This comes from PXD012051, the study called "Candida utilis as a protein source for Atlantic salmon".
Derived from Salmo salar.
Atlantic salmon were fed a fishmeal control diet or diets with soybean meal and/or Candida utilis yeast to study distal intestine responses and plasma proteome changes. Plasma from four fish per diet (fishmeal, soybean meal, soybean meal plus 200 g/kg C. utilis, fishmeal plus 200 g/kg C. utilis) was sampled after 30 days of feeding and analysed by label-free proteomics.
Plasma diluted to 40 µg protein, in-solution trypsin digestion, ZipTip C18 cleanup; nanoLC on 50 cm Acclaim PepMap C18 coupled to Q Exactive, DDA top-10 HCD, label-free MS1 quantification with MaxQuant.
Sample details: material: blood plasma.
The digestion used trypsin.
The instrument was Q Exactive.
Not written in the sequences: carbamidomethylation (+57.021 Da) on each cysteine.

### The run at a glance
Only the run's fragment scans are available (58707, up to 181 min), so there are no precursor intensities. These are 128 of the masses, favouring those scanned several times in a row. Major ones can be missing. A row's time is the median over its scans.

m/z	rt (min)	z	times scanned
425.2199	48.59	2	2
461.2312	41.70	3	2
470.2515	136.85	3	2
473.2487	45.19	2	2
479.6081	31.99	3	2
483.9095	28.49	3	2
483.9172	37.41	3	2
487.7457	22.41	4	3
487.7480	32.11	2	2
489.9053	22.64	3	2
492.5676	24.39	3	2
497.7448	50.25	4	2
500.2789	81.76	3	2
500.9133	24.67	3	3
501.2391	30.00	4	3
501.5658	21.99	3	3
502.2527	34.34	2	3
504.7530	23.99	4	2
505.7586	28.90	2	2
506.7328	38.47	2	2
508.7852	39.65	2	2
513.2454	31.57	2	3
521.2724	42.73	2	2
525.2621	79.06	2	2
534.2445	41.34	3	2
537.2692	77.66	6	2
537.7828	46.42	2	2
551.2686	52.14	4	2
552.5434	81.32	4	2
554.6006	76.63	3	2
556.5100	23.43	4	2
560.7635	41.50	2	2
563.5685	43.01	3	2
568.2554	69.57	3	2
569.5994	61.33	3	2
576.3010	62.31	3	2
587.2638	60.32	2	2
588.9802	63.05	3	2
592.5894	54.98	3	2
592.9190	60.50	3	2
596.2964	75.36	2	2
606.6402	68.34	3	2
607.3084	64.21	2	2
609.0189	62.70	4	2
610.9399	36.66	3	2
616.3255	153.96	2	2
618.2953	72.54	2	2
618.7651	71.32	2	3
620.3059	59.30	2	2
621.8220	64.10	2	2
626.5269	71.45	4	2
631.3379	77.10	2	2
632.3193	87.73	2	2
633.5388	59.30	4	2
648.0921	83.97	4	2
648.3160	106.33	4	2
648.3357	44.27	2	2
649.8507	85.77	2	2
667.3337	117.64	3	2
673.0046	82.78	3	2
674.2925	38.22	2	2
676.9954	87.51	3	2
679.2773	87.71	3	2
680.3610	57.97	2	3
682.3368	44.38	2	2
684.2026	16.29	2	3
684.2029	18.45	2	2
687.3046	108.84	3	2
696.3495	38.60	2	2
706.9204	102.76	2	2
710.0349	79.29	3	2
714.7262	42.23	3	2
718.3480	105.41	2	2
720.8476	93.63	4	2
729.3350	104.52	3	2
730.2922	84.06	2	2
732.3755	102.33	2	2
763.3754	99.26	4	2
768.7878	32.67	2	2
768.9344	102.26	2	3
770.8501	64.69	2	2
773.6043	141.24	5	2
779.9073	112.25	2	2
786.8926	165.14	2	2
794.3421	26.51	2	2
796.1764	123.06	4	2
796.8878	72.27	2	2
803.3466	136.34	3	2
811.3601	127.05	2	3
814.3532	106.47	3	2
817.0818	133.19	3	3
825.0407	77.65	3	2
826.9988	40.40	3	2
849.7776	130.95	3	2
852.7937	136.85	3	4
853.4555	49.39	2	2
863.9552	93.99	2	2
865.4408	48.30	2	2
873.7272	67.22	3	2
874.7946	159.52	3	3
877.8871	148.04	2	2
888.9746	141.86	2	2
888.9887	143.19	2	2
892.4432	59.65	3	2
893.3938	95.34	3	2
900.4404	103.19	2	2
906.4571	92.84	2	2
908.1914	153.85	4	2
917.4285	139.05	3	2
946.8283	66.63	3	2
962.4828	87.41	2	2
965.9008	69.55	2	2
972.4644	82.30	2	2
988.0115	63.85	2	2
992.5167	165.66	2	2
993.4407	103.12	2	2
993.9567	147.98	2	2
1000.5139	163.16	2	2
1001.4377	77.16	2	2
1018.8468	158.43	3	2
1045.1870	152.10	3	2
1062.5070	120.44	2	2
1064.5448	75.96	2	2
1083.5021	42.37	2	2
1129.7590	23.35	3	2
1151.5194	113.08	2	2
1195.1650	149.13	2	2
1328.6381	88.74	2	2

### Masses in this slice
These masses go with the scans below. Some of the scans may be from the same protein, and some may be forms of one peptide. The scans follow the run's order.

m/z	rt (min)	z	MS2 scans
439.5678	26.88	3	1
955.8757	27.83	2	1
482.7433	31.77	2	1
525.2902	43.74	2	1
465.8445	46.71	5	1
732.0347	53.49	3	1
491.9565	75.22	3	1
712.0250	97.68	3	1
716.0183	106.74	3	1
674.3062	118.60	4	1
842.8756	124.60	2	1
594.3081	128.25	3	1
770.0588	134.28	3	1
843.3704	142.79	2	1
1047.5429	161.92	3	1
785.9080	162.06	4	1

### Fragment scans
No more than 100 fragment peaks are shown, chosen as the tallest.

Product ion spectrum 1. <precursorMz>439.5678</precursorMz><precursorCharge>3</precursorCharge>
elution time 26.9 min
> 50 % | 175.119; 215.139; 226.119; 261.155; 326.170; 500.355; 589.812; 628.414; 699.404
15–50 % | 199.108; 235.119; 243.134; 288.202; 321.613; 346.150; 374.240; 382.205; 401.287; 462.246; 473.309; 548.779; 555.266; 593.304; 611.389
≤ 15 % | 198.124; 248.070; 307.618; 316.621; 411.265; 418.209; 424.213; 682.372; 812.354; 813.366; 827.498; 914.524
What each peak is: 261.155 y2 | 374.240 y3 | 473.309 y4 | 699.404 y6 | 827.498 y7 | 914.524 y8 | 243.134 b2 | 682.372 y6-NH3 | 593.304 y10-H2O(2+) | 215.139 a2 | 326.170 int PEV
What it could be:
- IECSKPEVLNK (0.99)
From: EGF-like domain-containing protein (LOC106606371, A0A1S3S0Q1)

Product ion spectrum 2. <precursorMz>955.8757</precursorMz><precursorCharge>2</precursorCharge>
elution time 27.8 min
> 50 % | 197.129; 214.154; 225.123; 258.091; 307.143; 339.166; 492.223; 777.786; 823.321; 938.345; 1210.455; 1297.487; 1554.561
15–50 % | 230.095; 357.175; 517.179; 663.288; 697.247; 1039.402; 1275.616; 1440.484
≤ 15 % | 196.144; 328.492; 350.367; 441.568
What each peak is: 307.143 y2 | 492.223 y4 | 663.288 y6 | 823.321 y7 | 938.345 y8 | 1039.402 y9 | 1210.455 y11 | 1297.487 y12 | 1554.561 y14 | 777.786 y14(2+) | 357.175 b3 | 1440.484 y13-NH3 | 225.123 b2-NH3 | 339.166 b3-H2O | 214.154 a2 | 230.095 int PC-CO | 258.091 int PC
What it could be:
- QLDPCSGNTDCGNGQCK (0.99)
From: EGF-like domain-containing protein (LOC106606371, A0A1S3S0Q1)

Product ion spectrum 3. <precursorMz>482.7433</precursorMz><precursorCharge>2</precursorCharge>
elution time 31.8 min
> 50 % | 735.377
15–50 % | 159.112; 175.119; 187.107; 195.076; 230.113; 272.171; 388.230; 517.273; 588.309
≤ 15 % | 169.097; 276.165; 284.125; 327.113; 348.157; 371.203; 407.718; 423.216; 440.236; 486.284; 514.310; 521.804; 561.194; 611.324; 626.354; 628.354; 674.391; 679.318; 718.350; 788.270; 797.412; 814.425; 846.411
What each peak is: 175.119 y1 | 388.230 y3 | 517.273 y4 | 588.309 y5 | 735.377 y6 | 230.113 b2 | 371.203 y3-NH3 | 718.350 y6-NH3 | 846.411 y7-NH3 | 423.216 y7-H2O(2+) | 348.157 int FAE
What it could be:
- TQFAEVNR (0.90)
From: EGF-like domain-containing protein (LOC106606371, A0A1S3S0Q1)

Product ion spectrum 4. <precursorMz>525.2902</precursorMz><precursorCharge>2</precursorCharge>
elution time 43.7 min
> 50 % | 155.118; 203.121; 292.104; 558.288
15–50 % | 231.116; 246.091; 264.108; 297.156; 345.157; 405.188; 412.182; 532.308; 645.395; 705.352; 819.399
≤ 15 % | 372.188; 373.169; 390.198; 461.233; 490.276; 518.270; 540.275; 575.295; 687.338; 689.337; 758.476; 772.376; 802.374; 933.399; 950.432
What each peak is: 532.308 y5 | 645.395 y6 | 758.476 y7 | 292.104 b3 | 405.188 b4 | 518.270 b5 | 575.295 b6 | 689.337 b7 | 772.376 b8-H2O | 264.108 a3 | 490.276 a5
What it could be:
- GN(-17.03)HLIGNTIK (0.70)
From: EGF-like domain-containing protein (LOC106606371, A0A1S3S0Q1), if the peptide is right

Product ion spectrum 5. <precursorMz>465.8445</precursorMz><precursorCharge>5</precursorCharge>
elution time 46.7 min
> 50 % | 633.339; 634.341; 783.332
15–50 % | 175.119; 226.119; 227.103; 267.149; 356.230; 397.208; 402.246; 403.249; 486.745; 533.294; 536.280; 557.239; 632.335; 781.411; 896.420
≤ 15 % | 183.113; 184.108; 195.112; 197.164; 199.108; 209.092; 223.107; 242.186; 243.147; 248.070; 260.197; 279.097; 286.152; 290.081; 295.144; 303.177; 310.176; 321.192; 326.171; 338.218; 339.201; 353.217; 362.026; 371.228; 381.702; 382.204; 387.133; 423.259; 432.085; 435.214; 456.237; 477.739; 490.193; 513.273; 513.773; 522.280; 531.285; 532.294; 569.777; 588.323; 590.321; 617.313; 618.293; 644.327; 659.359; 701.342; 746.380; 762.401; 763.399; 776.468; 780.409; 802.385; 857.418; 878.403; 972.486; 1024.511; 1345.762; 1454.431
What each peak is: 310.176 y2 | 397.208 y3 | 199.108 y3(2+) | 557.239 y4 | 783.332 y6 | 896.420 y7 | 1024.511 y8 | 569.777 y9(2+) | 242.186 b2 | 371.228 b3 | 618.293 b5 | 746.380 b6 | 972.486 b8 | 486.745 b8(2+) | 536.280 b9(2+) | 878.403 y7-H2O | 617.313 y10-H2O(2+) | 353.217 b3-H2O | 477.739 b8-H2O(2+) | 326.171 int PEV | 356.230 int LNK | 387.133 int PEC
What it could be:
- KIECSKPEVLNKLPECSYK at M+3 (0.99)
From: EGF-like domain-containing protein (LOC106606371, A0A1S3S0Q1)

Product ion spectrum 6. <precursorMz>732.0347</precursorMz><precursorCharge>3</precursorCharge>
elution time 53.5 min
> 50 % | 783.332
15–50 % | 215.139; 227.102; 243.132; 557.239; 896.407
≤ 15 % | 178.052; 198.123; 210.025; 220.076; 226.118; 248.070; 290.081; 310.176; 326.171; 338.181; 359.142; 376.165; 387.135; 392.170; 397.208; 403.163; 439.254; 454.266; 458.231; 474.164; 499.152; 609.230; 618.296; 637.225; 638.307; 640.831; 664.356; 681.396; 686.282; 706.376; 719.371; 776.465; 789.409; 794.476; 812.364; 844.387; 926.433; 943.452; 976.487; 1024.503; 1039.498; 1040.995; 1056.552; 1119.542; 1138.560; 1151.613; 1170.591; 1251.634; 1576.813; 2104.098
Compared with scan 1, the neutral mass is about 877.40 Da heavier. Shared peaks include scan 1's b2. Moved by the same mass: that scan's y2 to 1138.560 (y9 here), y3 to 1251.634 (y10 here), y6 to 1576.813 (y13 here).
What each peak is: 310.176 y2 | 397.208 y3 | 557.239 y4 | 686.282 y5 | 783.332 y6 | 392.170 y6(2+) | 896.407 y7 | 1024.503 y8 | 1138.560 y9 | 1251.634 y10 | 1576.813 y13 | 976.487 y16(2+) | 1040.995 y17(2+) | 243.132 b2 | 403.163 b3 | 618.296 b5 | 844.387 b7 | 943.452 b8 | 1056.552 b9 | 1170.591 b10 | 706.376 b12(2+) | 926.433 b8-NH3 | 1039.498 b9-NH3 | 640.831 b11-H2O(2+) | 215.139 a2 | 220.076 int CS-CO | 227.102 int PE | 248.070 int CS | 290.081 int EC | 326.171 int PEV | 376.165 int CSK | 387.135 int PEC | 439.254 int PEVL | 454.266 int KPEV | 474.164 int PECS | 637.225 int PECSY | 681.396 int PEVLNK
What it could be:
- IECSKPEVLNKLPECSYK (0.99)
From: EGF-like domain-containing protein (LOC106606371, A0A1S3S0Q1)

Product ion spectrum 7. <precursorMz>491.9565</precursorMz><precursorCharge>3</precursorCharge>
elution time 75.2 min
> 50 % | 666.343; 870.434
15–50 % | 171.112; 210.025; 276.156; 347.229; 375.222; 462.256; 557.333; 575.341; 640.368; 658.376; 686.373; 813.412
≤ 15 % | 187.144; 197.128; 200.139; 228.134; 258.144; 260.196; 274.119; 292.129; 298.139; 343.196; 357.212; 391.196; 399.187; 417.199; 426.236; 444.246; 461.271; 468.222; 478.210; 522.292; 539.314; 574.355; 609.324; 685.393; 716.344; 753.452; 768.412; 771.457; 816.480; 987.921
What each peak is: 260.196 y2 | 347.229 y3 | 462.256 y4 | 575.341 y5 | 816.480 y7 | 357.212 b3 | 444.246 b4 | 557.333 b5 | 658.376 b6 | 771.457 b7 | 685.393 y6-H2O | 686.373 y6-NH3 | 343.196 y6-H2O(2+) | 426.236 b4-H2O | 539.314 b5-H2O | 640.368 b6-H2O | 753.452 b7-H2O | 417.199 int DSIT
What it could be:
- KLDSITLQIN(+0.98)SLK (0.98)
From: EGF-like domain-containing protein (LOC106606371, A0A1S3S0Q1)

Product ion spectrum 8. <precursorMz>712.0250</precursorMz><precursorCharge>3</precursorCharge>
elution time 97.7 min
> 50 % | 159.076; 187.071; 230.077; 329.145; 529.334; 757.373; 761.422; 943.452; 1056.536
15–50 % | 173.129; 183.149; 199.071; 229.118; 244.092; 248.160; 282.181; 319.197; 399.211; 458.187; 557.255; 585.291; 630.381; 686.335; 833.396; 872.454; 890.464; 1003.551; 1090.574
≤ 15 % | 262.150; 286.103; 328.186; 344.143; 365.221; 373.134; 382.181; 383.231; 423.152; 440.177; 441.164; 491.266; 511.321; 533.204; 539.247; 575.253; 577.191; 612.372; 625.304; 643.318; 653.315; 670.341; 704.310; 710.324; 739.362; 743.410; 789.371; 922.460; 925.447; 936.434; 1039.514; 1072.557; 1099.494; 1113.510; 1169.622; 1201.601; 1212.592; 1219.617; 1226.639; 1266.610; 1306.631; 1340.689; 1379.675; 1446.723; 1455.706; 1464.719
What each peak is: 248.160 y2 | 319.197 y3 | 529.334 y5 | 630.381 y6 | 761.422 y7 | 890.464 y8 | 1003.551 y9 | 1090.574 y10 | 1219.617 y11 | 1464.719 y14 | 230.077 b2 | 329.145 b3 | 458.187 b4 | 557.255 b5 | 670.341 b6 | 511.321 y5-H2O | 612.372 y6-H2O | 743.410 y7-H2O | 872.454 y8-H2O | 1201.601 y11-H2O | 1446.723 y14-H2O | 440.177 b4-H2O | 441.164 b4-NH3 | 539.247 b5-H2O | 653.315 b6-NH3 | 1113.510 b11-H2O | 159.076 int GT | 229.118 int VE | 282.181 int PLA | 328.186 int VEV | 344.143 int DVE
What it could be:
- NDVEVIGTSESLEMTPLATK (0.99)
From: EGF-like domain-containing protein (LOC106606371, A0A1S3S0Q1)
Probably co-isolated: DAGESGYDNGIIWATWHSR (3+, m/z 712.32): 187.071 b2 | 244.092 b3 | 262.150 y2 | 373.134 b4 | 399.211 y3 | 585.291 y4 | 686.335 y5 | 757.373 y6 | 943.452 y7 | 1056.536 y8 | 1169.622 y9 | 1226.639 y10 | 1340.689 y11 | 1455.706 y12

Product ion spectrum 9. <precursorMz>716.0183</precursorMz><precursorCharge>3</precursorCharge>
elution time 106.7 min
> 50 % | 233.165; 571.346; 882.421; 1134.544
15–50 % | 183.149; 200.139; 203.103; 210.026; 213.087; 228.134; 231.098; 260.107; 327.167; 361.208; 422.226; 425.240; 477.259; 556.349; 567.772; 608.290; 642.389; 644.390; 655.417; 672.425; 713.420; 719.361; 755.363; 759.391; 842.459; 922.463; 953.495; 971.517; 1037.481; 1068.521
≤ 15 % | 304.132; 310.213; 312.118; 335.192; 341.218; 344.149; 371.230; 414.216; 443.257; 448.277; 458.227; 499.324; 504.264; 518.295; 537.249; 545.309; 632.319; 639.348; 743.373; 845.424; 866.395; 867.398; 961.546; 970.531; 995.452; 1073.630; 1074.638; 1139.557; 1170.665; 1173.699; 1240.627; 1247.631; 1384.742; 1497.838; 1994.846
What each peak is: 504.264 y4 | 632.319 y5 | 719.361 y6 | 882.421 y7 | 1068.521 y9 | 1139.557 y10 | 231.098 b2 | 458.227 b4 | 743.373 b6 | 371.230 y3-H2O | 213.087 b2-H2O | 203.103 a2
What it could be:
- TEVQWVTYASVYSQDELK (0.99)
From: EGF-like domain-containing protein (LOC106606371, A0A1S3S0Q1)

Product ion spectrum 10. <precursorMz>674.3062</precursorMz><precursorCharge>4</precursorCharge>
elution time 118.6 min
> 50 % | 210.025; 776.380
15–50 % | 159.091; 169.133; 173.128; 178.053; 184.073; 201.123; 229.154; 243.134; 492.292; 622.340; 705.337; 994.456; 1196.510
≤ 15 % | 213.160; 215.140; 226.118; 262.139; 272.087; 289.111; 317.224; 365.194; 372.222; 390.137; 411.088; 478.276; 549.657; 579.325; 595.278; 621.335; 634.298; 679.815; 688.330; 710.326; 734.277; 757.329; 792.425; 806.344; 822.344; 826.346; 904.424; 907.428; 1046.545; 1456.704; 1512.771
What each peak is: 262.139 y2 | 634.298 y5 | 705.337 y6 | 776.380 y7 | 907.428 y8 | 994.456 y9 | 1196.510 y11 | 201.123 b2 | 173.128 a2 | 159.091 imm W
What it could be:
- ISNSWDMFKEFLSDSMAAKDEDK (0.90)
From: EGF-like domain-containing protein (LOC106606371, A0A1S3S0Q1)

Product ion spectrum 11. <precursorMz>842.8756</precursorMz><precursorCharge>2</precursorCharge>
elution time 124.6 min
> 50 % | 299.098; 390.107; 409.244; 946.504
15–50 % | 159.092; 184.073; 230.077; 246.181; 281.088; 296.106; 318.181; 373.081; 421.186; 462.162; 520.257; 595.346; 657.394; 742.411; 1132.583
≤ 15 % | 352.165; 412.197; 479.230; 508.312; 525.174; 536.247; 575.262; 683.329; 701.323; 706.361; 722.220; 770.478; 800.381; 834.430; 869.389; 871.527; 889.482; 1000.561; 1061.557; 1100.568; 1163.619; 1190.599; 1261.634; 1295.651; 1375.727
What each peak is: 246.181 y2 | 409.244 y3 | 508.312 y4 | 595.346 y5 | 742.411 y6 | 889.482 y7 | 946.504 y8 | 1132.583 y9 | 1295.651 y10 | 230.077 b2 | 390.107 b3 | 373.081 b3-NH3 | 722.220 b5-NH3 | 352.165 int GFF | 159.092 imm W
What it could be:
- NDCYWGFFSVYVK (0.99)
From: EGF-like domain-containing protein (LOC106606371, A0A1S3S0Q1)

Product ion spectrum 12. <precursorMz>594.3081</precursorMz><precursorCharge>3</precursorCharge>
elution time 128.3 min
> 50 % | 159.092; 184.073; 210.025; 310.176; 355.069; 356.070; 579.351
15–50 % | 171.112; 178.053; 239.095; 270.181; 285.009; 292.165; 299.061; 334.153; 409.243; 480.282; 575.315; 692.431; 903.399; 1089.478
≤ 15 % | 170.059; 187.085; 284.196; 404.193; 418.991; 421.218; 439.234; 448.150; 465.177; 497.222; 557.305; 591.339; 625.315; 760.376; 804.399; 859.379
What each peak is: 310.176 y2 | 409.243 y3 | 480.282 y4 | 579.351 y5 | 692.431 y6 | 292.165 b2 | 439.234 b3 | 625.315 b4 | 903.399 b6 | 1089.478 b7 | 421.218 b3-H2O | 171.112 int VA | 270.181 int VAV | 284.196 int IVA | 334.153 int FW | 465.177 int WYD | 497.222 int YFW | 159.092 imm W
What it could be:
- KYFWYDWIVAVYK (0.99)
From: EGF-like domain-containing protein (LOC106606371, A0A1S3S0Q1)

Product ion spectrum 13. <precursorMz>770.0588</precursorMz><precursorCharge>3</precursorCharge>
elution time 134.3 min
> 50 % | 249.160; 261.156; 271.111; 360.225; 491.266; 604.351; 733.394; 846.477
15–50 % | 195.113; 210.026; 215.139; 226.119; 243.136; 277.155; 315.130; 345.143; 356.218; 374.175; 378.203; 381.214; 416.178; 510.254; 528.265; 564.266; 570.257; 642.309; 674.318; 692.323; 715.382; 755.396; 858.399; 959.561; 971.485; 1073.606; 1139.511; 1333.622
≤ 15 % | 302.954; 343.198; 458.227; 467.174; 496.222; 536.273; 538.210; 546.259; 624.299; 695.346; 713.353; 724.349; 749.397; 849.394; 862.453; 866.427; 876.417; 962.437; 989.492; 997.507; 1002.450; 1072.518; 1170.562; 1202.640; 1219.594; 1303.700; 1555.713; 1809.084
What each peak is: 261.156 y2 | 360.225 y3 | 491.266 y4 | 604.351 y5 | 733.394 y6 | 846.477 y7 | 959.561 y8 | 1073.606 y9 | 1202.640 y10 | 1303.700 y11 | 277.155 b2 | 378.203 b3 | 564.266 b5 | 692.323 b6 | 343.198 y3-NH3 | 715.382 y6-H2O | 546.259 b5-H2O | 674.318 b6-H2O | 249.160 a2 | 536.273 a5 | 215.139 int LT | 243.136 int LE | 315.130 int GEQ | 345.143 int TEN | 356.218 int LLE | 374.175 int ELM | 416.178 int TGEQ | 458.227 int LTEN
What it could be:
- YLTGEQP(+15.99)SLTENLLELMVNK (0.90)
From: EGF-like domain-containing protein (LOC106606371, A0A1S3S0Q1)

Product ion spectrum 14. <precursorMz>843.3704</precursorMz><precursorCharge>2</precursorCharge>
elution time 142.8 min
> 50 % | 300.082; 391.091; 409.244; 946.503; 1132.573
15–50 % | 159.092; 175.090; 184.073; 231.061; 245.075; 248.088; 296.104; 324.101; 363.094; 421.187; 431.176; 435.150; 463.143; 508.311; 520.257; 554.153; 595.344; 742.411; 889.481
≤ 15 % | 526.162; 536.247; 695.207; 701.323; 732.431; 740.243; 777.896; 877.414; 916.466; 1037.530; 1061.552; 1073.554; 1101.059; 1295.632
Against scan 11, the neutral mass is about 0.99 Da heavier. Recurring here: that scan's y3, y4, y5, y6, y7, y8, y9 and y10. Shifted by that mass: that scan's b2 to 231.061, b3 to 391.091.
What each peak is: 409.244 y3 | 508.311 y4 | 595.344 y5 | 742.411 y6 | 889.481 y7 | 946.503 y8 | 1132.573 y9 | 1295.632 y10 | 231.061 b2 | 391.091 b3 | 554.153 b4 | 363.094 a3 | 526.162 a4 | 296.104 int CY-CO | 324.101 int CY | 159.092 imm W
What it could be:
- N(+0.98)DCYWGFFSVYVK (0.98)
From: EGF-like domain-containing protein (LOC106606371, A0A1S3S0Q1)

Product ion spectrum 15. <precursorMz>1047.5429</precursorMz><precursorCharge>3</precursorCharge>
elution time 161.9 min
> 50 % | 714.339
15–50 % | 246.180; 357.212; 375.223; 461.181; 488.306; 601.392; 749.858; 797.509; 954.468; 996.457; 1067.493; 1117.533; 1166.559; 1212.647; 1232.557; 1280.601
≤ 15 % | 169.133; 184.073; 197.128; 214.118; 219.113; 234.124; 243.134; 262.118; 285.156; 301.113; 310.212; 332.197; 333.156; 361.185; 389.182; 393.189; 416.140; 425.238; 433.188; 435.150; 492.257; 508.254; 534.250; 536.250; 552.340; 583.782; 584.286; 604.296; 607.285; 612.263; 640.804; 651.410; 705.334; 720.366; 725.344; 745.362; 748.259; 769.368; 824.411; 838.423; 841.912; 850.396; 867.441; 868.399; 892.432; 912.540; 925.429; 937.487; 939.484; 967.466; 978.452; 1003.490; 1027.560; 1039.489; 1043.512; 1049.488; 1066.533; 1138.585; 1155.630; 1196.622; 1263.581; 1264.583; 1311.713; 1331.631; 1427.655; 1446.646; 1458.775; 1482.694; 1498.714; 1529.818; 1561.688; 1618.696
What each peak is: 246.180 y2 | 375.223 y3 | 488.306 y4 | 601.392 y5 | 797.509 y7 | 912.540 y8 | 1027.560 y9 | 1155.630 y10 | 1212.647 y11 | 1311.713 y12 | 1458.775 y13 | 1529.818 y14 | 389.182 b4 | 536.250 b5 | 868.399 b9 | 925.429 b10 | 996.457 b11 | 1067.493 b12 | 1166.559 b13 | 1280.601 b14 | 1498.714 b16 | 357.212 y3-H2O | 1138.585 y10-NH3 | 850.396 b9-H2O | 978.452 b11-H2O | 1049.488 b12-H2O | 1263.581 b14-NH3 | 361.185 a4 | 508.254 a5 | 169.133 int PV-CO | 197.128 int PV | 214.118 int VN | 219.113 int AF | 234.124 int NF-CO | 243.134 int IE | 262.118 int NF | 285.156 int AVN | 301.113 int GQD | 310.212 int PVL | 332.197 int FAL | 333.156 int NFA | 416.140 int GQDD | 425.238 int DPVL | 552.340 int PVLIE | 651.410 int PVLIEV | 1264.583 b14-NH3 isotope
What it could be:
- YGPAFGGFAGAAVNFALAFVGQDDPVLIEVK (0.99)
From: EGF-like domain-containing protein (LOC106606371, A0A1S3S0Q1)

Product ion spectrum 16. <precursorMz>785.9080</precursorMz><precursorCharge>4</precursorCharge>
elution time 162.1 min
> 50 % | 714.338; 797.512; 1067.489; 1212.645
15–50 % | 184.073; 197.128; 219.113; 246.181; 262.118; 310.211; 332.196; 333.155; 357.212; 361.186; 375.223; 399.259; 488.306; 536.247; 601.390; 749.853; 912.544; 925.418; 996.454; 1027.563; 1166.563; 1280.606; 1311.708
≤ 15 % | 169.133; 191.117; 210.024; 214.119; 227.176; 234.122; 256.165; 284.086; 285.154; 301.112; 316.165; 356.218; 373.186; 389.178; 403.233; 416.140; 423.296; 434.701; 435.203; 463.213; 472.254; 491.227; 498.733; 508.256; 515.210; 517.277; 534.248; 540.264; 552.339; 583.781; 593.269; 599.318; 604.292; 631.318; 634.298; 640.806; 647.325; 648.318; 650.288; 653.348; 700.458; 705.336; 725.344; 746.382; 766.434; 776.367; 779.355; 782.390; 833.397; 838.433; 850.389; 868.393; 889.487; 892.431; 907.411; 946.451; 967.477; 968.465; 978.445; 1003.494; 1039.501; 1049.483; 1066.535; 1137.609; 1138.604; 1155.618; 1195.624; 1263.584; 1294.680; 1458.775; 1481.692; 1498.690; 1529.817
The same neutral mass as scan 15, in a different charge state and at about the same time. The peaks in common include scan 15's y7, y8, y9, y10, y11, y12, y13 and y14.
What each peak is: 246.181 y2 | 375.223 y3 | 488.306 y4 | 601.390 y5 | 700.458 y6 | 797.512 y7 | 399.259 y7(2+) | 912.544 y8 | 1027.563 y9 | 1155.618 y10 | 1212.645 y11 | 1311.708 y12 | 1458.775 y13 | 1529.817 y14 | 389.178 b4 | 536.247 b5 | 593.269 b6 | 650.288 b7 | 868.393 b9 | 925.418 b10 | 996.454 b11 | 1067.489 b12 | 1166.563 b13 | 1280.606 b14 | 1498.690 b16 | 357.212 y3-H2O | 1137.609 y10-H2O | 1138.604 y10-NH3 | 1195.624 y11-NH3 | 1294.680 y12-NH3 | 779.355 b8-H2O | 850.389 b9-H2O | 907.411 b10-H2O | 978.445 b11-H2O | 1049.483 b12-H2O | 1263.584 b14-NH3 | 1481.692 b16-NH3 | 361.186 a4 | 508.256 a5 | 968.465 a11 | 1039.501 a12 | 169.133 int PV-CO | 191.117 int AF-CO | 197.128 int PV | 214.119 int VN | 219.113 int AF | 227.176 int LI | 234.122 int NF-CO | 256.165 int ALA | 262.118 int NF | 285.154 int AVN | 301.112 int GQD | 310.211 int PVL | 316.165 int PAF | 332.196 int FAL | 333.155 int NFA | 356.218 int LIE | 373.186 int GPAF | 403.233 int FALA | 416.140 int GQDD | 423.296 int PVLI | 552.339 int PVLIE
What it could be:
- YGPAFGGFAGAAVNFALAFVGQDDPVLIEVK (0.99)
From: EGF-like domain-containing protein (LOC106606371, A0A1S3S0Q1)

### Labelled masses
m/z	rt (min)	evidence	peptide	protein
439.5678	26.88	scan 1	IECSKPEVLNK	EGF-like domain-containing protein (A0A1S3S0Q1)
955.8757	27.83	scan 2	QLDPCSGNTDCGNGQCK	EGF-like domain-containing protein (A0A1S3S0Q1)
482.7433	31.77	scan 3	TQFAEVNR	EGF-like domain-containing protein (A0A1S3S0Q1)
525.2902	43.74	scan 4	GN(-17.03)HLIGNTIK (uncertain)	EGF-like domain-containing protein (A0A1S3S0Q1), if the peptide is right
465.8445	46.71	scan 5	KIECSKPEVLNKLPECSYK at M+3	EGF-like domain-containing protein (A0A1S3S0Q1)
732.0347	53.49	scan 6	IECSKPEVLNKLPECSYK	EGF-like domain-containing protein (A0A1S3S0Q1)
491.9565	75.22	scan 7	KLDSITLQIN(+0.98)SLK	EGF-like domain-containing protein (A0A1S3S0Q1)
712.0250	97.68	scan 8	NDVEVIGTSESLEMTPLATK	EGF-like domain-containing protein (A0A1S3S0Q1)
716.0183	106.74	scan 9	TEVQWVTYASVYSQDELK	EGF-like domain-containing protein (A0A1S3S0Q1)
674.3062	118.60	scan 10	ISNSWDMFKEFLSDSMAAKDEDK	EGF-like domain-containing protein (A0A1S3S0Q1)
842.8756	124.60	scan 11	NDCYWGFFSVYVK	EGF-like domain-containing protein (A0A1S3S0Q1)
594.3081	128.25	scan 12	KYFWYDWIVAVYK	EGF-like domain-containing protein (A0A1S3S0Q1)
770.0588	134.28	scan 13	YLTGEQP(+15.99)SLTENLLELMVNK	EGF-like domain-containing protein (A0A1S3S0Q1)
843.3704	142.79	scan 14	N(+0.98)DCYWGFFSVYVK	EGF-like domain-containing protein (A0A1S3S0Q1)
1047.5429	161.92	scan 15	YGPAFGGFAGAAVNFALAFVGQDDPVLIEVK	EGF-like domain-containing protein (A0A1S3S0Q1)
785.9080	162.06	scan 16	YGPAFGGFAGAAVNFALAFVGQDDPVLIEVK	EGF-like domain-containing protein (A0A1S3S0Q1)

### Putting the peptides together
- Scans 1, 2, 3, 5, 6, 7, 8, 9, 10, 11, 12, 13, 14, 15 and 16: 13 peptides of EGF-like domain-containing protein (LOC106606371, A0A1S3S0Q1). These scans cover residues 73-165, 192-211, 283-302, 310-322, 370-388, 426-438 and 445-461 of its 512 residues. Scan 4 may belong here too.